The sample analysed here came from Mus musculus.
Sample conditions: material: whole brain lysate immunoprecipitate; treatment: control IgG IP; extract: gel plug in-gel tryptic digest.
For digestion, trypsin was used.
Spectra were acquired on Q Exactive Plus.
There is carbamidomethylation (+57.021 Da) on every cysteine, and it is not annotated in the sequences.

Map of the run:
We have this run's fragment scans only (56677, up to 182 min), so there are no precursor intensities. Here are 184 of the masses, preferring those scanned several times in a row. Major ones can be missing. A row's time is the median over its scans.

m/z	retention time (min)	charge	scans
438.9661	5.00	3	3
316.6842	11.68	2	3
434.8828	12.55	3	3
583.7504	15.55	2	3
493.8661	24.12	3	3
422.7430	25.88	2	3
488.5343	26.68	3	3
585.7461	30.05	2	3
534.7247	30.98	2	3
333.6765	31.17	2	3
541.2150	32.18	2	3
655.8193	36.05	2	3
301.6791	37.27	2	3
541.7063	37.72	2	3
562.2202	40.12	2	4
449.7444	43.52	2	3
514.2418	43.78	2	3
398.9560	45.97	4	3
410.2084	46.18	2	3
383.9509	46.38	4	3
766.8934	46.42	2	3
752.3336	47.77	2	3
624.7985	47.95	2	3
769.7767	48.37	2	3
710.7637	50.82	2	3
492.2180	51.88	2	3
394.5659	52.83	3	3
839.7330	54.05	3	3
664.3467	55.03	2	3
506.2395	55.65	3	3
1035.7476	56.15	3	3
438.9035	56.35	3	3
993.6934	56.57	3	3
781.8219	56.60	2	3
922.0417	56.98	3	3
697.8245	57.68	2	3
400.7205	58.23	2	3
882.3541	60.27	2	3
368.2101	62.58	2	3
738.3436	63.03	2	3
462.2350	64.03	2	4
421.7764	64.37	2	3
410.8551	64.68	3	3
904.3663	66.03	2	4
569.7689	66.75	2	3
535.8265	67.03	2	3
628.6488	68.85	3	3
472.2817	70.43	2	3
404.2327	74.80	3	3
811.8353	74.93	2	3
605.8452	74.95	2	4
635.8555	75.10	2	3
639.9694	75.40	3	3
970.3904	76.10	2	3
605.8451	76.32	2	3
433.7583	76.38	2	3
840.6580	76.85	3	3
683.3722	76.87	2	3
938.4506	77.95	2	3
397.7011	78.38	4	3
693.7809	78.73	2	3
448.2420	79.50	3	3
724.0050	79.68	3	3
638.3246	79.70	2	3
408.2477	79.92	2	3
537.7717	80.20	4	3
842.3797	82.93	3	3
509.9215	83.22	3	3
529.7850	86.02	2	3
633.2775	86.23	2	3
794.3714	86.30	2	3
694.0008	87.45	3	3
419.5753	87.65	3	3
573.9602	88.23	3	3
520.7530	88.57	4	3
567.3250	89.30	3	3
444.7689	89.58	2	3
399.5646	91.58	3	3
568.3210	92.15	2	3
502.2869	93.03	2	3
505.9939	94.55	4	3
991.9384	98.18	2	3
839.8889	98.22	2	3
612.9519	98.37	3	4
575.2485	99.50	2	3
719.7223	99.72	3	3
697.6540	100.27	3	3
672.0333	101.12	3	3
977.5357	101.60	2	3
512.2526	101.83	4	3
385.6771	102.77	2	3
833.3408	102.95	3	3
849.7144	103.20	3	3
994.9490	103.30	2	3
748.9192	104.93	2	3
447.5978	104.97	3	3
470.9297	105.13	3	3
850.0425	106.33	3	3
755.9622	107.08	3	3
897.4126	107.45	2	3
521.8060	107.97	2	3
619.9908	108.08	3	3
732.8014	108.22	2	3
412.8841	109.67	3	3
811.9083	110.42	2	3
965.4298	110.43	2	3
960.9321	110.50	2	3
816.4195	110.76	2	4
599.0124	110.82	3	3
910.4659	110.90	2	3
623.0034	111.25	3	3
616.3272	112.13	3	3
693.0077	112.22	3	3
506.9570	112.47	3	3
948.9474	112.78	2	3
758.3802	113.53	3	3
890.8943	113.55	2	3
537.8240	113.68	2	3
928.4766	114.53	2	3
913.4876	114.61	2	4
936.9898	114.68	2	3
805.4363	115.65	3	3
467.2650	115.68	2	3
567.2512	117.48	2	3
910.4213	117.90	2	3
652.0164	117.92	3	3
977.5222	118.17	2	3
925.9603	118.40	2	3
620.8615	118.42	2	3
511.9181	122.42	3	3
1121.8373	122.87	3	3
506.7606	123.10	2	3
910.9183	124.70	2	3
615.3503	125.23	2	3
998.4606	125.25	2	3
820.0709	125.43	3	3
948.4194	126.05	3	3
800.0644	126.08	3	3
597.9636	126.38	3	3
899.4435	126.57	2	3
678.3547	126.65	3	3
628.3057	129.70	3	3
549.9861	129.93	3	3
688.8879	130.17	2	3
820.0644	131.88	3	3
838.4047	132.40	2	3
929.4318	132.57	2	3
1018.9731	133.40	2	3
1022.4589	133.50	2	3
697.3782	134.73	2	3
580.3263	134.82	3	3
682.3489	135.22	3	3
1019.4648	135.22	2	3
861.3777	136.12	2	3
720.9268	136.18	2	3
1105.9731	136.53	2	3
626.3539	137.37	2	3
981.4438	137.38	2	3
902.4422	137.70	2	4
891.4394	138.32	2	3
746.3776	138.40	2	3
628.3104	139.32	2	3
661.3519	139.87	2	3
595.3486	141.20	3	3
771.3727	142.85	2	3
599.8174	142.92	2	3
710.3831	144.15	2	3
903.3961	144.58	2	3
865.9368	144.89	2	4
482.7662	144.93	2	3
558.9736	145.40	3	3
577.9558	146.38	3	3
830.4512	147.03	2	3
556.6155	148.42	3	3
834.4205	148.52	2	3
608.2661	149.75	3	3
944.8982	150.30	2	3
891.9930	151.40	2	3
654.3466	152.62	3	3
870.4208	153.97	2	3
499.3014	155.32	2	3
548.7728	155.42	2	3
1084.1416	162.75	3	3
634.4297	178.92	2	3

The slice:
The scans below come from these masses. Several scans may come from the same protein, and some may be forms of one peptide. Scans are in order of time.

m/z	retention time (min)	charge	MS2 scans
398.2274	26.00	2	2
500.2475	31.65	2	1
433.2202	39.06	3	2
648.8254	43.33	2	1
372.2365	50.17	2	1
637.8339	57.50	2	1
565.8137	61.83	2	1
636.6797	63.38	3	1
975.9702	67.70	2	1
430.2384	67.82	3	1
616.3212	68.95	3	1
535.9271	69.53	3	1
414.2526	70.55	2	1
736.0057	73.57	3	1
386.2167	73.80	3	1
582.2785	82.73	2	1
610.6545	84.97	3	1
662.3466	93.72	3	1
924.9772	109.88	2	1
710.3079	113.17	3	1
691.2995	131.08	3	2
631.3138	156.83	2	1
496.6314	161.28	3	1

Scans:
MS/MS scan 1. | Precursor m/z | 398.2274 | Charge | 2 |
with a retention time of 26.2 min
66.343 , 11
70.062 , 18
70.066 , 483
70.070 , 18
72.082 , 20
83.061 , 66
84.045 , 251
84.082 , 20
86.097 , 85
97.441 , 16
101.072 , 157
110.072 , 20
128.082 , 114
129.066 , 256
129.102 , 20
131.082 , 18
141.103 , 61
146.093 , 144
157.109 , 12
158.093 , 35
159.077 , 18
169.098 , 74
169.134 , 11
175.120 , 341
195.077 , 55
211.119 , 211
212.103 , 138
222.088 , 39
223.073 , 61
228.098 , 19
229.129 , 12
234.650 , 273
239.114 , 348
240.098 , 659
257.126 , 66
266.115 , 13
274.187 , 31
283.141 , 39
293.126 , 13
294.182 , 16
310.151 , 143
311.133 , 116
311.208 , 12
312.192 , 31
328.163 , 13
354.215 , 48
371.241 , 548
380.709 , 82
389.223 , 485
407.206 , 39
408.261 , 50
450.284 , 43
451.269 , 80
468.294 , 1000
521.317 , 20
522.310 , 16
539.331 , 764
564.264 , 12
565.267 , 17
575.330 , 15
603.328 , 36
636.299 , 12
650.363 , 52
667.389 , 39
Fragment matches: P immonium 70.066; V immonium 72.082; Q-NH3 immonium 84.045; a1 101.072; int AP-CO 141.103; y1-H2O 157.109; y1-NH3 158.093; int AP 169.098; y1 175.120; a2 229.129; y4 2+ 234.650; b2-H2O 239.114; b2-NH3 240.098; b2 257.126; y2 274.187; int PPV 294.182; b3-H2O 310.151; b3-NH3 311.133; b3 328.163; y3-NH3 354.215; y3 371.241; p-H2O 2+ 389.223; b4-H2O 407.206; y4-H2O 450.284; y4-NH3 451.269; y4 468.294; y5-NH3 522.310; y5 539.331; b6-H2O 603.328; y6-NH3 650.363; y6 667.389
Candidate: QQAPPVR
Reliability: almost certain
Protein: Dihydropyrimidinase-related protein 2 (Dpysl2, O08553)

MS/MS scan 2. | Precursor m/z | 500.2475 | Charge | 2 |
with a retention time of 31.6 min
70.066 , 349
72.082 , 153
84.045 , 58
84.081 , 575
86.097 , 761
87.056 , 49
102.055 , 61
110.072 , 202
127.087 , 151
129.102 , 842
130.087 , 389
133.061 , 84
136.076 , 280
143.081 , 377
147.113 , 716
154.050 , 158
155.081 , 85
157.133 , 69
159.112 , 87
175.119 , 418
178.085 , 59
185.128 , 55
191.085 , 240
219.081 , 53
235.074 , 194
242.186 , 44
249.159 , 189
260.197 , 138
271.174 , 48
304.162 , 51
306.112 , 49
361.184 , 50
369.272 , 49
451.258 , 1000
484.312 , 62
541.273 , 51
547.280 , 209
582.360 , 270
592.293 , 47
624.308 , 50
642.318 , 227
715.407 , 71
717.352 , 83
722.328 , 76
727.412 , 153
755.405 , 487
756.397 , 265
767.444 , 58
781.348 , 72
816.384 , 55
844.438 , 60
Fragment matches: none
Candidate: no reliable match

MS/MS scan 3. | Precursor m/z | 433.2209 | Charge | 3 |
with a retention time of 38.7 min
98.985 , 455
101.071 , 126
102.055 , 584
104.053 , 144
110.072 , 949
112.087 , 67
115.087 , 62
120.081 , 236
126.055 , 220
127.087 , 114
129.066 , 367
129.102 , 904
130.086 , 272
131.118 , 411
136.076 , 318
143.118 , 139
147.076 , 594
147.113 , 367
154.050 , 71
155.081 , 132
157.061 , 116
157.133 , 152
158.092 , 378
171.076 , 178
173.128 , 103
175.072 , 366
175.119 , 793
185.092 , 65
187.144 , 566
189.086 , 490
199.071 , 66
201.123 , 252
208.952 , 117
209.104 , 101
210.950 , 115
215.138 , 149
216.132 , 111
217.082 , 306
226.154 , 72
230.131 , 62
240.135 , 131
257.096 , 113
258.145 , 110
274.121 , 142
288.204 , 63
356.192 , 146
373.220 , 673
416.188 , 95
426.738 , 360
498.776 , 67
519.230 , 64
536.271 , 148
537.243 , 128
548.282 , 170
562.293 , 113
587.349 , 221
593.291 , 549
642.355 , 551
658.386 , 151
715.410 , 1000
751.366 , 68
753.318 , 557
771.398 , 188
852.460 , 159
Fragment matches: E immonium 102.055; H immonium 110.072; R-NH3 immonium 112.087; a2 147.076; b2-H2O 157.061; y1-NH3 158.092; b2 175.072; y1 175.119; y3-NH3 356.192; y3 373.220; y8 2+ 426.738; y11 2+ 562.293; y5 587.349; y6 658.386; y7 715.410; y8 852.460
Candidate: SSEAAHGATLPTR
Reliability: almost certain
Protein: Spectrin beta chain (Sptbn2, Q68FG2)

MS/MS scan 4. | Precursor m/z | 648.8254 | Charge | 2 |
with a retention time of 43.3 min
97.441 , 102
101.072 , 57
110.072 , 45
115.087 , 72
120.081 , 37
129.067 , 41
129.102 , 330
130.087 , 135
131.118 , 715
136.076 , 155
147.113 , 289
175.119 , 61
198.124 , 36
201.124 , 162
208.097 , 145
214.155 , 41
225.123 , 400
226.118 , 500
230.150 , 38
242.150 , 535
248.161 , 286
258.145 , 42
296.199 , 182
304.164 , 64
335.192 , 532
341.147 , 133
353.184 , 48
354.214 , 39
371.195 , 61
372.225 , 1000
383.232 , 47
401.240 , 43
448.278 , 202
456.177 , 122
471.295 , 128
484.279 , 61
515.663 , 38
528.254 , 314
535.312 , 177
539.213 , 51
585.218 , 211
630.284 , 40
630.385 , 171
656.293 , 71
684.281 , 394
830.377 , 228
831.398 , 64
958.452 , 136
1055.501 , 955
Fragment matches: Q immonium 101.072; y1-H2O 129.102; y1-NH3 130.087; y1 147.113; int QP-CO 198.124; a2 214.155; b2-NH3 225.123; int QP 226.118; b2 242.150; y2-NH3 258.145; int PQD 341.147; y3-H2O 354.214; y3 372.225; int PQDD 456.177; y4 471.295; y9 2+ 528.254; int PQDDE 585.218; int PQDDEV 684.281; y8 958.452; y9 1055.501
Candidate: LQPQDDEVPQK
Reliability: almost certain
Protein: mRNA cap guanine-N(7) methyltransferase (Rnmt, Q9D0L8)

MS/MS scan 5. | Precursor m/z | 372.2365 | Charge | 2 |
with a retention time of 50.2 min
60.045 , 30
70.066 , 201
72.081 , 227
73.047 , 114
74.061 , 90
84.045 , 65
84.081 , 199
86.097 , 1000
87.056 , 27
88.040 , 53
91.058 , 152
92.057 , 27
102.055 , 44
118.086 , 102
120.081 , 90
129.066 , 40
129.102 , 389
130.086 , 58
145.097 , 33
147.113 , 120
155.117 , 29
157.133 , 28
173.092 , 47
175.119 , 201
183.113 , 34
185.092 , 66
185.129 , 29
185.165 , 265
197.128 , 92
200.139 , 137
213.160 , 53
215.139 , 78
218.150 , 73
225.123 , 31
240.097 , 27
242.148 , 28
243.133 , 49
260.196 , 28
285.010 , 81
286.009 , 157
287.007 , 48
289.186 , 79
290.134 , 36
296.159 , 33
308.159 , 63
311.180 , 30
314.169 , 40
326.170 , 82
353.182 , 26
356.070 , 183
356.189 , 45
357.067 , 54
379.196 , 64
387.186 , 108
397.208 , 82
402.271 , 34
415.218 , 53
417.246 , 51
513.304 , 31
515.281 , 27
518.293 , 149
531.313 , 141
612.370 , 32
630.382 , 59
Fragment matches: V immonium 72.081; E-H2O immonium 84.045; K-NH3 immonium 84.081; L/I immonium 86.097; E immonium 102.055; y1-H2O 129.102; y1-NH3 130.086; y1 147.113; a2 185.165; y2-H2O 200.139; b2 213.160; y2 218.150; y3 289.186; int EIA-H2O 296.159; int EIA 314.169; y4 402.271; y5-H2O 513.304; y5 531.313; y6-H2O 612.370; y6 630.382
Candidate: LVEIAAK
Reliability: almost certain
Protein: Peroxisomal acyl-coenzyme A oxidase 1 (Acox1, Q9R0H0)

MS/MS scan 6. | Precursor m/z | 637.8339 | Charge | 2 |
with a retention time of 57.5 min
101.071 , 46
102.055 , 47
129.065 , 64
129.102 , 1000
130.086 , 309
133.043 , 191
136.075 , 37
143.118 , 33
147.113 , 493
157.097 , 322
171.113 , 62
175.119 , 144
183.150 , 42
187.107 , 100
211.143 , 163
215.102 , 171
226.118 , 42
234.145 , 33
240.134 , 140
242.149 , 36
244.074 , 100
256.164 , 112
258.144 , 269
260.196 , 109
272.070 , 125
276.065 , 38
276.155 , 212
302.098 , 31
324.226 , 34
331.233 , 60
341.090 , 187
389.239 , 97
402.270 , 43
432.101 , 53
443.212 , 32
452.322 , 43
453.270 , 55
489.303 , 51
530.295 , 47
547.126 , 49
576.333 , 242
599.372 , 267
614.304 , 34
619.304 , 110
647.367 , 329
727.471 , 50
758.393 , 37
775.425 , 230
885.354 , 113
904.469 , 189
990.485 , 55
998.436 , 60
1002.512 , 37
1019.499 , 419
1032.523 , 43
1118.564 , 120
Fragment matches: Q immonium 101.071; E immonium 102.055; a2 129.102; y1-NH3 130.086; y1 147.113; b2 157.097; int VD-CO 187.107; int VD 215.102; b3 256.164; y2 260.196; y3 331.233; y4 402.270; int VVDE 443.212; y5 489.303; y6 576.333; y7 647.367; y8 775.425; y9 904.469; b11-NH3 998.436; y10 1019.499; y11 1118.564
Candidate: GVVDEQASSAALK
Reliability: almost certain
Protein: Protein phosphatase 1 regulatory subunit 21 (Ppp1r21, Q3TDD9)

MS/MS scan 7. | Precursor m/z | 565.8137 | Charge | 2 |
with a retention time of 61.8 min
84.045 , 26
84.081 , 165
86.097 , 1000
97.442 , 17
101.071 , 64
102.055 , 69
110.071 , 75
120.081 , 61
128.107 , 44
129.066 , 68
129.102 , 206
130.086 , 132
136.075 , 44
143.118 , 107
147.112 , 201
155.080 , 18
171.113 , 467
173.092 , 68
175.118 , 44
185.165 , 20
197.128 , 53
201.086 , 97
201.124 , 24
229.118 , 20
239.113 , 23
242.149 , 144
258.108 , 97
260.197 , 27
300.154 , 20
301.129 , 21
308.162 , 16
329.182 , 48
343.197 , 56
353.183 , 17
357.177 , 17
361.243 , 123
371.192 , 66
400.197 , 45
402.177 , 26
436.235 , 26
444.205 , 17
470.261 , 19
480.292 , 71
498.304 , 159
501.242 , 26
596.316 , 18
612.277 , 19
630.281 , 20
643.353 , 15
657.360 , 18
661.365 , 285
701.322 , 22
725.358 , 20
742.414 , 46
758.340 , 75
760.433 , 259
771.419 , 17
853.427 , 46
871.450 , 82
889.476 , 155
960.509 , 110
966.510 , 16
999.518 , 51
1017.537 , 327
Fragment matches: E-H2O immonium 84.045; K-NH3 immonium 84.081; L/I immonium 86.097; int GA-CO 101.071; E immonium 102.055; H immonium 110.071; int GA 129.066; y1-H2O 129.102; y1-NH3 130.086; Y immonium 136.075; a2 143.118; y1 147.112; b2 171.113; int AE-CO 173.092; int AE 201.086; int EV-CO 201.124; int EV 229.118; int HT 239.113; b3 242.149; int GAE 258.108; y2 260.197; int AEV 300.154; int YH 301.129; a4 343.197; b4-H2O 353.183; int GAEV 357.177; y3 361.243; b4 371.192; int VYH 400.197; int YHT 402.177; y7-H2O 2+ 436.235; b5 470.261; y4-H2O 480.292; y4 498.304; int VYHT 501.242; y5-H2O 643.353; y5 661.365; y6 760.433; y7 889.476; y8 960.509; b9-H2O 966.510; y9-H2O 999.518; y9 1017.537
Candidate: LGAEVYHTLK
Reliability: almost certain
Protein: Gamma-enolase (Eno2, P17183)

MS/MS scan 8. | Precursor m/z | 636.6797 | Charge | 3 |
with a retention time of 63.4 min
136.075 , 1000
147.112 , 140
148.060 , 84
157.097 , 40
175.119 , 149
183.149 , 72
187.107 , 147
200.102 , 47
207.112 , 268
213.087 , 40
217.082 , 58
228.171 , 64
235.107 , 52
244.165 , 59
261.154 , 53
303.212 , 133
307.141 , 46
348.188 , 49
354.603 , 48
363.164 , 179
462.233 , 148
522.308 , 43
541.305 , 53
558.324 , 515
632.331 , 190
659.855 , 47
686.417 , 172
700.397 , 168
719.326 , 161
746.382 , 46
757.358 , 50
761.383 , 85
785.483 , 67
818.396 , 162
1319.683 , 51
Fragment matches: Y immonium 136.075; y1 147.112; int AQ 200.102; a2 207.112; int PD 213.087; int VK 228.171; b2 235.107; y2 261.154; y3 348.188; b3 363.164; b4 462.233; y5-NH3 541.305; y5 558.324; y12 2+ 659.855; y6 686.417; y7 785.483
Candidate: YAQVKPDGTYVKPLSNK
Reliability: almost certain
Protein: Peroxisomal acyl-coenzyme A oxidase 1 (Acox1, Q9R0H0)

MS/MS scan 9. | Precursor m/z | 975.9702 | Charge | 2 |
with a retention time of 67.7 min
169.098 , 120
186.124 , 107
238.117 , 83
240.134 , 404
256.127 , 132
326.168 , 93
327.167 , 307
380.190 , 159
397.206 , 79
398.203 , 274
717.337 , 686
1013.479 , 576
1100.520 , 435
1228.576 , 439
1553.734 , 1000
Fragment matches: int PA 169.098; b3-H2O 238.117; int PAA 240.134; b3 256.127; b4 327.167; b5-H2O 380.190; int APLD 397.206; b5 398.203; y6 717.337; y9 1013.479; y10 1100.520; y12 1228.576; y15 1553.734
Candidate: ASPAAPLDGASPAQPSCPTR
Reliability: highly likely
Protein: a variant or close relative of Calmodulin-regulated spectrin-associated protein 3 (Camsap3, Q80VC9)

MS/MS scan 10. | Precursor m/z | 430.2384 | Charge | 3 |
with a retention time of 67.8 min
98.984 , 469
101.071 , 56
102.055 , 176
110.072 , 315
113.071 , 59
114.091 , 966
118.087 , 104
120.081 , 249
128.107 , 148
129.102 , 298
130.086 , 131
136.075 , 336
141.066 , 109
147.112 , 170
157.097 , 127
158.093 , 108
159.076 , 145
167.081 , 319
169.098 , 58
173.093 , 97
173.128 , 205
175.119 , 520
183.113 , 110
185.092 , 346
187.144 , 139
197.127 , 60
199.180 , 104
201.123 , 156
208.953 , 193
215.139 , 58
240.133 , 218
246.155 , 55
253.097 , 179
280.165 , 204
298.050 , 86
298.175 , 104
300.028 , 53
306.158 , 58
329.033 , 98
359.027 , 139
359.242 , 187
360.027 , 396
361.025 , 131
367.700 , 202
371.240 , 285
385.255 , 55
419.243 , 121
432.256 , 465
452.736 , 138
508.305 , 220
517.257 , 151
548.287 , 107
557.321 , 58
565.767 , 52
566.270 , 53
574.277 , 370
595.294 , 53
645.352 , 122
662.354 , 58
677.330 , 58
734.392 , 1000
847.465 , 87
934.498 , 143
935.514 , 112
Fragment matches: E immonium 102.055; H immonium 110.072; b2-H2O 141.066; y1-NH3 158.093; b2 159.076; y1 175.119; b3-H2O 240.133; int TVP-H2O 280.165; int TVP 298.175; y6 2+ 367.700; y3 371.240; y6 734.392; y8 934.498
Candidate: GTVPSLPEHPVR
Reliability: almost certain
Protein: Calmodulin-regulated spectrin-associated protein 3 (Camsap3, Q80VC9)

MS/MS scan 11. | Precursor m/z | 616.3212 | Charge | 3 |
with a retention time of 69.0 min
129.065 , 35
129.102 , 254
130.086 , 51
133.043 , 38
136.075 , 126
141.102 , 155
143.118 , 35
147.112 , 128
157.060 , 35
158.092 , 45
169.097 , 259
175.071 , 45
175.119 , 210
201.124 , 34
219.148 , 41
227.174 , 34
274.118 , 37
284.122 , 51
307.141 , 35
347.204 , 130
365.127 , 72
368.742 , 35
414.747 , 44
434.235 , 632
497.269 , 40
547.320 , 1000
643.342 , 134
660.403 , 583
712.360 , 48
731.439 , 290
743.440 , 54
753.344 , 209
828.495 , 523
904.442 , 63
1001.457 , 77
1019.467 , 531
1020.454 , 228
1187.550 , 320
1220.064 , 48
Fragment matches: int PA-CO 141.102; int SS-H2O 157.060; y1-NH3 158.092; int PA 169.097; int SS 175.071; y1 175.119; int LS 201.124; int IL 227.174; int DPA 284.122; y3 347.204; y8 2+ 414.747; y4 434.235; b5-NH3 497.269; y5 547.320; b6 643.342; y6 660.403; b7-H2O 712.360; y7 731.439; y8 828.495; b9 904.442; b10-H2O 1001.457; b10 1019.467; b12 1187.550
Candidate: KLSNAESSSDPAILSTAR
Reliability: almost certain
Protein: CST complex subunit STN1 (Stn1, Q8K2X3)

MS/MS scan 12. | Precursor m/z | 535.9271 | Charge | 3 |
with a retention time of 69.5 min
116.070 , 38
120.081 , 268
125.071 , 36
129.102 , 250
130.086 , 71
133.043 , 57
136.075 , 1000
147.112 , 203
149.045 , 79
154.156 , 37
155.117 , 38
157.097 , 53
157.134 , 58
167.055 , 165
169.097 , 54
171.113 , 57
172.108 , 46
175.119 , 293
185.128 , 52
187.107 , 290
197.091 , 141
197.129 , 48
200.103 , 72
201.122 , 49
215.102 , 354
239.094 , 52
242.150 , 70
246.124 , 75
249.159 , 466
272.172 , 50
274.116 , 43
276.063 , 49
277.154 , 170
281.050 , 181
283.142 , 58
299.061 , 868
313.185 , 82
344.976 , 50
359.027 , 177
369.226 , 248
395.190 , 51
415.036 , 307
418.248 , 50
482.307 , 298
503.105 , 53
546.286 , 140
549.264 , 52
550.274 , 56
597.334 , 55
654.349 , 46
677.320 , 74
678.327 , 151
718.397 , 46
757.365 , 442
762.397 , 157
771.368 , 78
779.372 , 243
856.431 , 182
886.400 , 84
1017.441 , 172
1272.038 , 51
Fragment matches: none
Candidate: none found

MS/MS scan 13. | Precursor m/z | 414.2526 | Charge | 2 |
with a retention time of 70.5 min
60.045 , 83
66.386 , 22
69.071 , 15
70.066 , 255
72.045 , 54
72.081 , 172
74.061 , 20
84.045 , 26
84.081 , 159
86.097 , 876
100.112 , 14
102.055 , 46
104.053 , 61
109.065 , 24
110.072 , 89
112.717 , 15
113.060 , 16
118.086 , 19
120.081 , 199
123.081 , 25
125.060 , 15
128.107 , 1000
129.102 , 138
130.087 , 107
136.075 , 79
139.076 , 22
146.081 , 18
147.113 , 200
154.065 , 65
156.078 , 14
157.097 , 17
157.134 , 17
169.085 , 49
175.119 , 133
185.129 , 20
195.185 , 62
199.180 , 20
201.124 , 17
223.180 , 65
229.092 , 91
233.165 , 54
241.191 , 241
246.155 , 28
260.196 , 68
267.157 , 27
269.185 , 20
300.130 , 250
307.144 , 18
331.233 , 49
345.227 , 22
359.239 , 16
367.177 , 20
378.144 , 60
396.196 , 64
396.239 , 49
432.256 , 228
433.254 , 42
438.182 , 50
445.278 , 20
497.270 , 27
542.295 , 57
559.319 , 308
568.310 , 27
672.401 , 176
Fragment matches: K-NH3 immonium 84.081; L/I immonium 86.097; a1 128.107; y1-H2O 129.102; y1-NH3 130.087; y1 147.113; int AI-CO 157.134; int AI 185.129; int NN 229.092; a2 241.191; y2 260.196; b2 269.185; int NNA 300.130; y3 331.233; y4 445.278; b4 497.270; y5-NH3 542.295; y5 559.319; b5 568.310; y6 672.401
Candidate: [+42.0106]-LINNAIK
Reliability: highly likely
Protein: AP-2 complex subunit alpha-1 (Ap2a1, P17426) (or a close relative)

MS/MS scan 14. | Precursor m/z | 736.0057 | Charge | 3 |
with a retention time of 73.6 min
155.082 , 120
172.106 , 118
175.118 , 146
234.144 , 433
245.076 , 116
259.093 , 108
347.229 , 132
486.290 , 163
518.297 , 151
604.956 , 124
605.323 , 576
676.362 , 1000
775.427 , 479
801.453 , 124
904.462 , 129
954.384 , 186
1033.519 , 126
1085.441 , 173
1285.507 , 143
Fragment matches: a2 172.106; y2 234.144; int DE 245.076; int EE 259.093; y3 347.229; y5 518.297; y6 605.323; y7 676.362; y8 775.427; y9 904.462; b8-NH3 954.384; y10 1033.519; b9-NH3 1085.441; b11-NH3 1285.507
Candidate: QAQQDRDEMAEEVASGNLSK
Reliability: highly likely
Protein: Myosin-14 (Myh14, Q6URW6)

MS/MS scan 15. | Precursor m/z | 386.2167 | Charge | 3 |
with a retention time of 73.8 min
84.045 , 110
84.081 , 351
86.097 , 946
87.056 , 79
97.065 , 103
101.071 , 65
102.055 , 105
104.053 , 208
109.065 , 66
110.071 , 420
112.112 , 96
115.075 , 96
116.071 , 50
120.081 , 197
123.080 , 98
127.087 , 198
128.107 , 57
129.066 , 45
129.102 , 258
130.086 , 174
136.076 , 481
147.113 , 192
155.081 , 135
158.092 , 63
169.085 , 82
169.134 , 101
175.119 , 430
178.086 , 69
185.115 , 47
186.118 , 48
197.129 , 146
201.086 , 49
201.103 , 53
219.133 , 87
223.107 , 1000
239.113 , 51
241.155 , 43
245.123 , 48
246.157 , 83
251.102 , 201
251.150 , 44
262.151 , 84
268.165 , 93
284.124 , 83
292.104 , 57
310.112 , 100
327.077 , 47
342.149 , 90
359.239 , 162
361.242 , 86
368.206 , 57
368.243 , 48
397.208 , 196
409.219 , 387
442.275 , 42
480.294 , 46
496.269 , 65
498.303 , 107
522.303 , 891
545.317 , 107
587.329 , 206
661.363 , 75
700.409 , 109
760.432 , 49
Compared with scan 7, the neutral mass is about 26.02 Da heavier. Shared peaks include that scan's y1, y3, y4, y5 and y6. Shifted by that mass: that scan's b2 to 197.129, b3 to 268.165, b4 to 397.208, b5 to 496.269.
Fragment matches: E-H2O immonium 84.045; K-NH3 immonium 84.081; L/I immonium 86.097; E immonium 102.055; H immonium 110.071; a1 112.112; y1-H2O 129.102; y1-NH3 130.086; Y immonium 136.076; y1 147.113; a2 169.134; b2 197.129; b3 268.165; y3 361.242; b4 397.208; y4-H2O 480.294; b5 496.269; y4 498.303; y5 661.363; y6 760.432
Candidate: [+26.0157]-LGAEVYHTLK
Reliability: more likely than not
Protein: Gamma-enolase (Eno2, P17183), if the peptide is right

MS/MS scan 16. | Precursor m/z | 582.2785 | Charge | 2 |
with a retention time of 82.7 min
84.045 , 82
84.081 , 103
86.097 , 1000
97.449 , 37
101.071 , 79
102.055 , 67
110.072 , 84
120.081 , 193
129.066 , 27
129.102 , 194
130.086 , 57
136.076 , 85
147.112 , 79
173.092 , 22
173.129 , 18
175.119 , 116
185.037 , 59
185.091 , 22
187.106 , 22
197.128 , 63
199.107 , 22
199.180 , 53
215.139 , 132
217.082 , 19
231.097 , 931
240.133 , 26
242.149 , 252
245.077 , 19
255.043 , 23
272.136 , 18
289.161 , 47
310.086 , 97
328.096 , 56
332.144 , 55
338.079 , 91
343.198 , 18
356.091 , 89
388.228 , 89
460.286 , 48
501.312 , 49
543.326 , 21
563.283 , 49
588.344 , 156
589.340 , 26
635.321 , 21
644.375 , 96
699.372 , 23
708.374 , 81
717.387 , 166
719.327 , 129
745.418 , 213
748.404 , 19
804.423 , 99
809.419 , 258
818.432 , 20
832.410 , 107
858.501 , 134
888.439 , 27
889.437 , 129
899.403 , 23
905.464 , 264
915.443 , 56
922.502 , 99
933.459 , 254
Fragment matches: E-H2O immonium 84.045; K-NH3 immonium 84.081; L/I immonium 86.097; E immonium 102.055; b2 231.097; b3 332.144; y7 719.327; b8 804.423; y8 832.410; a9 905.464; b9-H2O 915.443; b9 933.459
Candidate: TETLSSGKEDP
Reliability: highly likely
Protein: G protein-regulated inducer of neurite outgrowth 1 (Gprin1, Q3UNH4)

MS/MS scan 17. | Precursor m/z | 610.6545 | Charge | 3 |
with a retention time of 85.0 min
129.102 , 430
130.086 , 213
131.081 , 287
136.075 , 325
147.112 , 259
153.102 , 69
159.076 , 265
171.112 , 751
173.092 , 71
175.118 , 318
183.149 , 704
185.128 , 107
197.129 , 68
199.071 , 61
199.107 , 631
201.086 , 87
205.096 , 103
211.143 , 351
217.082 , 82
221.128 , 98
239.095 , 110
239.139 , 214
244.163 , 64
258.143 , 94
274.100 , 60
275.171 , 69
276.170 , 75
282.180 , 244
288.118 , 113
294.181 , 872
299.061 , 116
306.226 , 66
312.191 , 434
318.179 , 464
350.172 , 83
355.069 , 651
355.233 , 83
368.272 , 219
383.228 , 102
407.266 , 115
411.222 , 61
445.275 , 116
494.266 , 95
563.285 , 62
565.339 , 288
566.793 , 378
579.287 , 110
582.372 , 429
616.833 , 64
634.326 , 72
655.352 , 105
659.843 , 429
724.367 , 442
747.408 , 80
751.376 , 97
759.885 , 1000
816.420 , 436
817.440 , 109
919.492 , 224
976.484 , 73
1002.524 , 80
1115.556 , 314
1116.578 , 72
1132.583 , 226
Fragment matches: Y immonium 136.075; a2 171.112; int AE-CO 173.092; y1 175.118; int PL-CO 183.149; int LA 185.128; int VP 197.129; int ES-H2O 199.071; b2 199.107; int AE 201.086; int PL 211.143; int ES 217.082; int PLA 282.180; int AES 288.118; b3-H2O 294.181; b3 312.191; a4 355.233; b4 383.228; int PLAE 411.222; y10 2+ 566.793; y12 2+ 659.843; y13 2+ 724.367; y14-NH3 2+ 751.376; y14 2+ 759.885; y15 2+ 816.420; y10-NH3 1115.556; y10 1132.583
Candidate: TPLAESVPYGEAVANRR
Reliability: highly likely
Protein: Protein phosphatase 1 regulatory subunit 21 (Ppp1r21, Q3TDD9)

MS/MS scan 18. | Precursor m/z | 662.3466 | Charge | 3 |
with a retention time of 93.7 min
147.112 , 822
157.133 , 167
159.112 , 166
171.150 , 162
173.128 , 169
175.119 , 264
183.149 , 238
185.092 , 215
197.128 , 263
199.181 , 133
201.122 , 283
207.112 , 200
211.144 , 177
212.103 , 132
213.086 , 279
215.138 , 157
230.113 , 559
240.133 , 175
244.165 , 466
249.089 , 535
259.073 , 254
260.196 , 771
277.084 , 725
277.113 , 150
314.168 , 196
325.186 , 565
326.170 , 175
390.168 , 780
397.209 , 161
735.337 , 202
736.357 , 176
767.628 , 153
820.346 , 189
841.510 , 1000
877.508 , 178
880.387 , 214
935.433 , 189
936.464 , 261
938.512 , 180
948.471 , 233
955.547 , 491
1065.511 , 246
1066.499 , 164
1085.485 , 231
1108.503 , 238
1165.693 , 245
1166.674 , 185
Fragment matches: y1 147.112; int PL-CO 183.149; int PL 211.144; int NP 212.103; b2-CH4SO 213.086; a2 249.089; b2-H2O 259.073; y2 260.196; b2 277.084; int EIA 314.168; int PLN 325.186; b3-CH4SO 326.170; b3 390.168; b4-CH4SO 397.209; y7 841.510; y8 955.547; y10 1165.693
Candidate: M[+15.9949]EIATEEPLNPIKQDIK
Reliability: highly likely
Protein: Inorganic pyrophosphatase 2, mitochondrial (Ppa2, Q91VM9)

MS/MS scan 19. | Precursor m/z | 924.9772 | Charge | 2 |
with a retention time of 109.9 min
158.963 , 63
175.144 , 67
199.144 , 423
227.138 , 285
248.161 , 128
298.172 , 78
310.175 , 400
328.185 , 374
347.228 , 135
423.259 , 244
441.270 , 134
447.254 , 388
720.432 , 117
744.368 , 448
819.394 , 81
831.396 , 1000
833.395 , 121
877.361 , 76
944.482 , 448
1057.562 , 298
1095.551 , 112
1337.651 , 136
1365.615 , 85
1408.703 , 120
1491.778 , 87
Fragment matches: a2 199.144; b2 227.138; y2 248.161; b3-H2O 310.175; b3 328.185; y3 347.228; b4-H2O 423.259; b4 441.270; y6 720.432; y9 1095.551; y11 1337.651; y12 1408.703
Candidate: [+26.0157]-SITIANQTNCPLYVTK
Reliability: highly likely
Protein: Dihydropyrimidinase-related protein 2 (Dpysl2, O08553)

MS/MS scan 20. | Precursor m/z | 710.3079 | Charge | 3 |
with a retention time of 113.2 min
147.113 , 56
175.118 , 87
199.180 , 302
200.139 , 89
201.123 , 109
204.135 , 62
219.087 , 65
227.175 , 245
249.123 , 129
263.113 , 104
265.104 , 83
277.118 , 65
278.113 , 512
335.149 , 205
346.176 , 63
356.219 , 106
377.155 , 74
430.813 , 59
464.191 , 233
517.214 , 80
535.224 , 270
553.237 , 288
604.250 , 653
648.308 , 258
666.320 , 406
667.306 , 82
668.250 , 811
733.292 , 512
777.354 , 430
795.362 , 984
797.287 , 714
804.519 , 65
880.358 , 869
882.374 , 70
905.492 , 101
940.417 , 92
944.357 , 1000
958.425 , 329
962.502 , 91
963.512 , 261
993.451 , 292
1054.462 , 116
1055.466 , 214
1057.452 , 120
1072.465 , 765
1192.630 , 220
Fragment matches: y1 175.118; b2-H2O 263.113; b5 2+ 277.118; int YN 278.113; y2 335.149; b3-H2O 377.155; y3 464.191; b5-H2O 535.224; b5 553.237; y5-CH4SO 604.250; b6-H2O 648.308; b6 666.320; y5 668.250; y6-CH4SO 733.292; b7-H2O 777.354; b7 795.362; y6 797.287; y7-CH4SO 880.358; b8-H2O 940.417; y7 944.357; b8 958.425; y8-CH4SO 993.451; b9-H2O 1054.462; y8 1057.452; b9 1072.465
Candidate: [+42.0106]-THNSALEYNIFEGM[+15.9949]ECR
Reliability: highly likely
Protein: Dihydropyrimidinase-related protein 2 (Dpysl2, O08553)

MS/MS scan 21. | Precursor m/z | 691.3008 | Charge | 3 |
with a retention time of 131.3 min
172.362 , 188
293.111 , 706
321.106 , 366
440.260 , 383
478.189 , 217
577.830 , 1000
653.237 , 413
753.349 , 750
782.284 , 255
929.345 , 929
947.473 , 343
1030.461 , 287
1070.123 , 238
Fragment matches: none
Candidate: unknown

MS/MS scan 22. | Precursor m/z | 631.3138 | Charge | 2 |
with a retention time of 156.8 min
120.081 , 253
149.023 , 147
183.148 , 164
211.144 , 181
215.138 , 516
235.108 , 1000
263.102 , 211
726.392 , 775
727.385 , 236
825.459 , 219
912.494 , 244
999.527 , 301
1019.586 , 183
Fragment matches: F immonium 120.081; a2 235.108; b2 263.102; y5 726.392; y6 825.459; y7 912.494; y8 999.527
Candidate: DFSSVFQYLR
Reliability: highly likely
Protein: 3-hydroxyisobutyrate dehydrogenase, mitochondrial (Hibadh, Q99L13)

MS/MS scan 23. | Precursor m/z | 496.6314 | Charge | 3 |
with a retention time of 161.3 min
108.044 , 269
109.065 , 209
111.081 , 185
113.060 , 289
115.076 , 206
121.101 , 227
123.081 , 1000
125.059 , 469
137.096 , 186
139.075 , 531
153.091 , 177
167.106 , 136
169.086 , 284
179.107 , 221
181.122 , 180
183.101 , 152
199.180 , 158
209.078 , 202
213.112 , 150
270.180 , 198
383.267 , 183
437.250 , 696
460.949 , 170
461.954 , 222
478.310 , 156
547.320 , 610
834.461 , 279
Fragment matches: none
Candidate: no reliable match

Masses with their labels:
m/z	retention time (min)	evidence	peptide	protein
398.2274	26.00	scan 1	QQAPPVR	Dpysl2
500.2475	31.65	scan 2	unassigned	-
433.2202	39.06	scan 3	SSEAAHGATLPTR	Sptbn2
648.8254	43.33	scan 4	LQPQDDEVPQK	Rnmt
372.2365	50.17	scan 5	LVEIAAK	Acox1
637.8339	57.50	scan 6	GVVDEQASSAALK	Ppp1r21
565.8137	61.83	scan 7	LGAEVYHTLK	Eno2
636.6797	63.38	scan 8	YAQVKPDGTYVKPLSNK	Acox1
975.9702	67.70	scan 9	ASPAAPLDGASPAQPSCPTR	a variant or close relative of Camsap3
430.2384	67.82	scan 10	GTVPSLPEHPVR	Camsap3
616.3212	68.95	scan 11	KLSNAESSSDPAILSTAR	Stn1
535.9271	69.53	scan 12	unassigned	-
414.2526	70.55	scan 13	[+42.0106]-LINNAIK	Ap2a1 (or a close relative)
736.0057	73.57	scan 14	QAQQDRDEMAEEVASGNLSK	Myh14
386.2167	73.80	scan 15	[+26.0157]-LGAEVYHTLK (uncertain)	Eno2, if the peptide is right
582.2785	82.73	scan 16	TETLSSGKEDP	Gprin1
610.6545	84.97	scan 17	TPLAESVPYGEAVANRR	Ppp1r21
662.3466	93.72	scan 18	M[+15.9949]EIATEEPLNPIKQDIK	Ppa2
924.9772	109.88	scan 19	[+26.0157]-SITIANQTNCPLYVTK	Dpysl2
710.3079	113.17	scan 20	[+42.0106]-THNSALEYNIFEGM[+15.9949]ECR	Dpysl2
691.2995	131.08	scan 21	unassigned	-
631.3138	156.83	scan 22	DFSSVFQYLR	Hibadh
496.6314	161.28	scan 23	unassigned	-

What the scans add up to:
- Scans 1, 19 and 20: 3 peptides of Dihydropyrimidinase-related protein 2 (Dpysl2, O08553). These scans cover residues 239-254, 424-440 and 526-532 of its 572 residues.
- Scans 5 and 8: 2 peptides of Peroxisomal acyl-coenzyme A oxidase 1 (Acox1, Q9R0H0). These scans cover residues 256-272 and 494-500 of its 661 residues.
- Scans 6 and 17: 2 peptides of Protein phosphatase 1 regulatory subunit 21 (Ppp1r21, Q3TDD9). These scans cover residues 30-42 and 533-549 of its 780 residues.
- Scans 9 and 10: 2 peptides of Calmodulin-regulated spectrin-associated protein 3 (Camsap3, Q80VC9) or of its close relatives.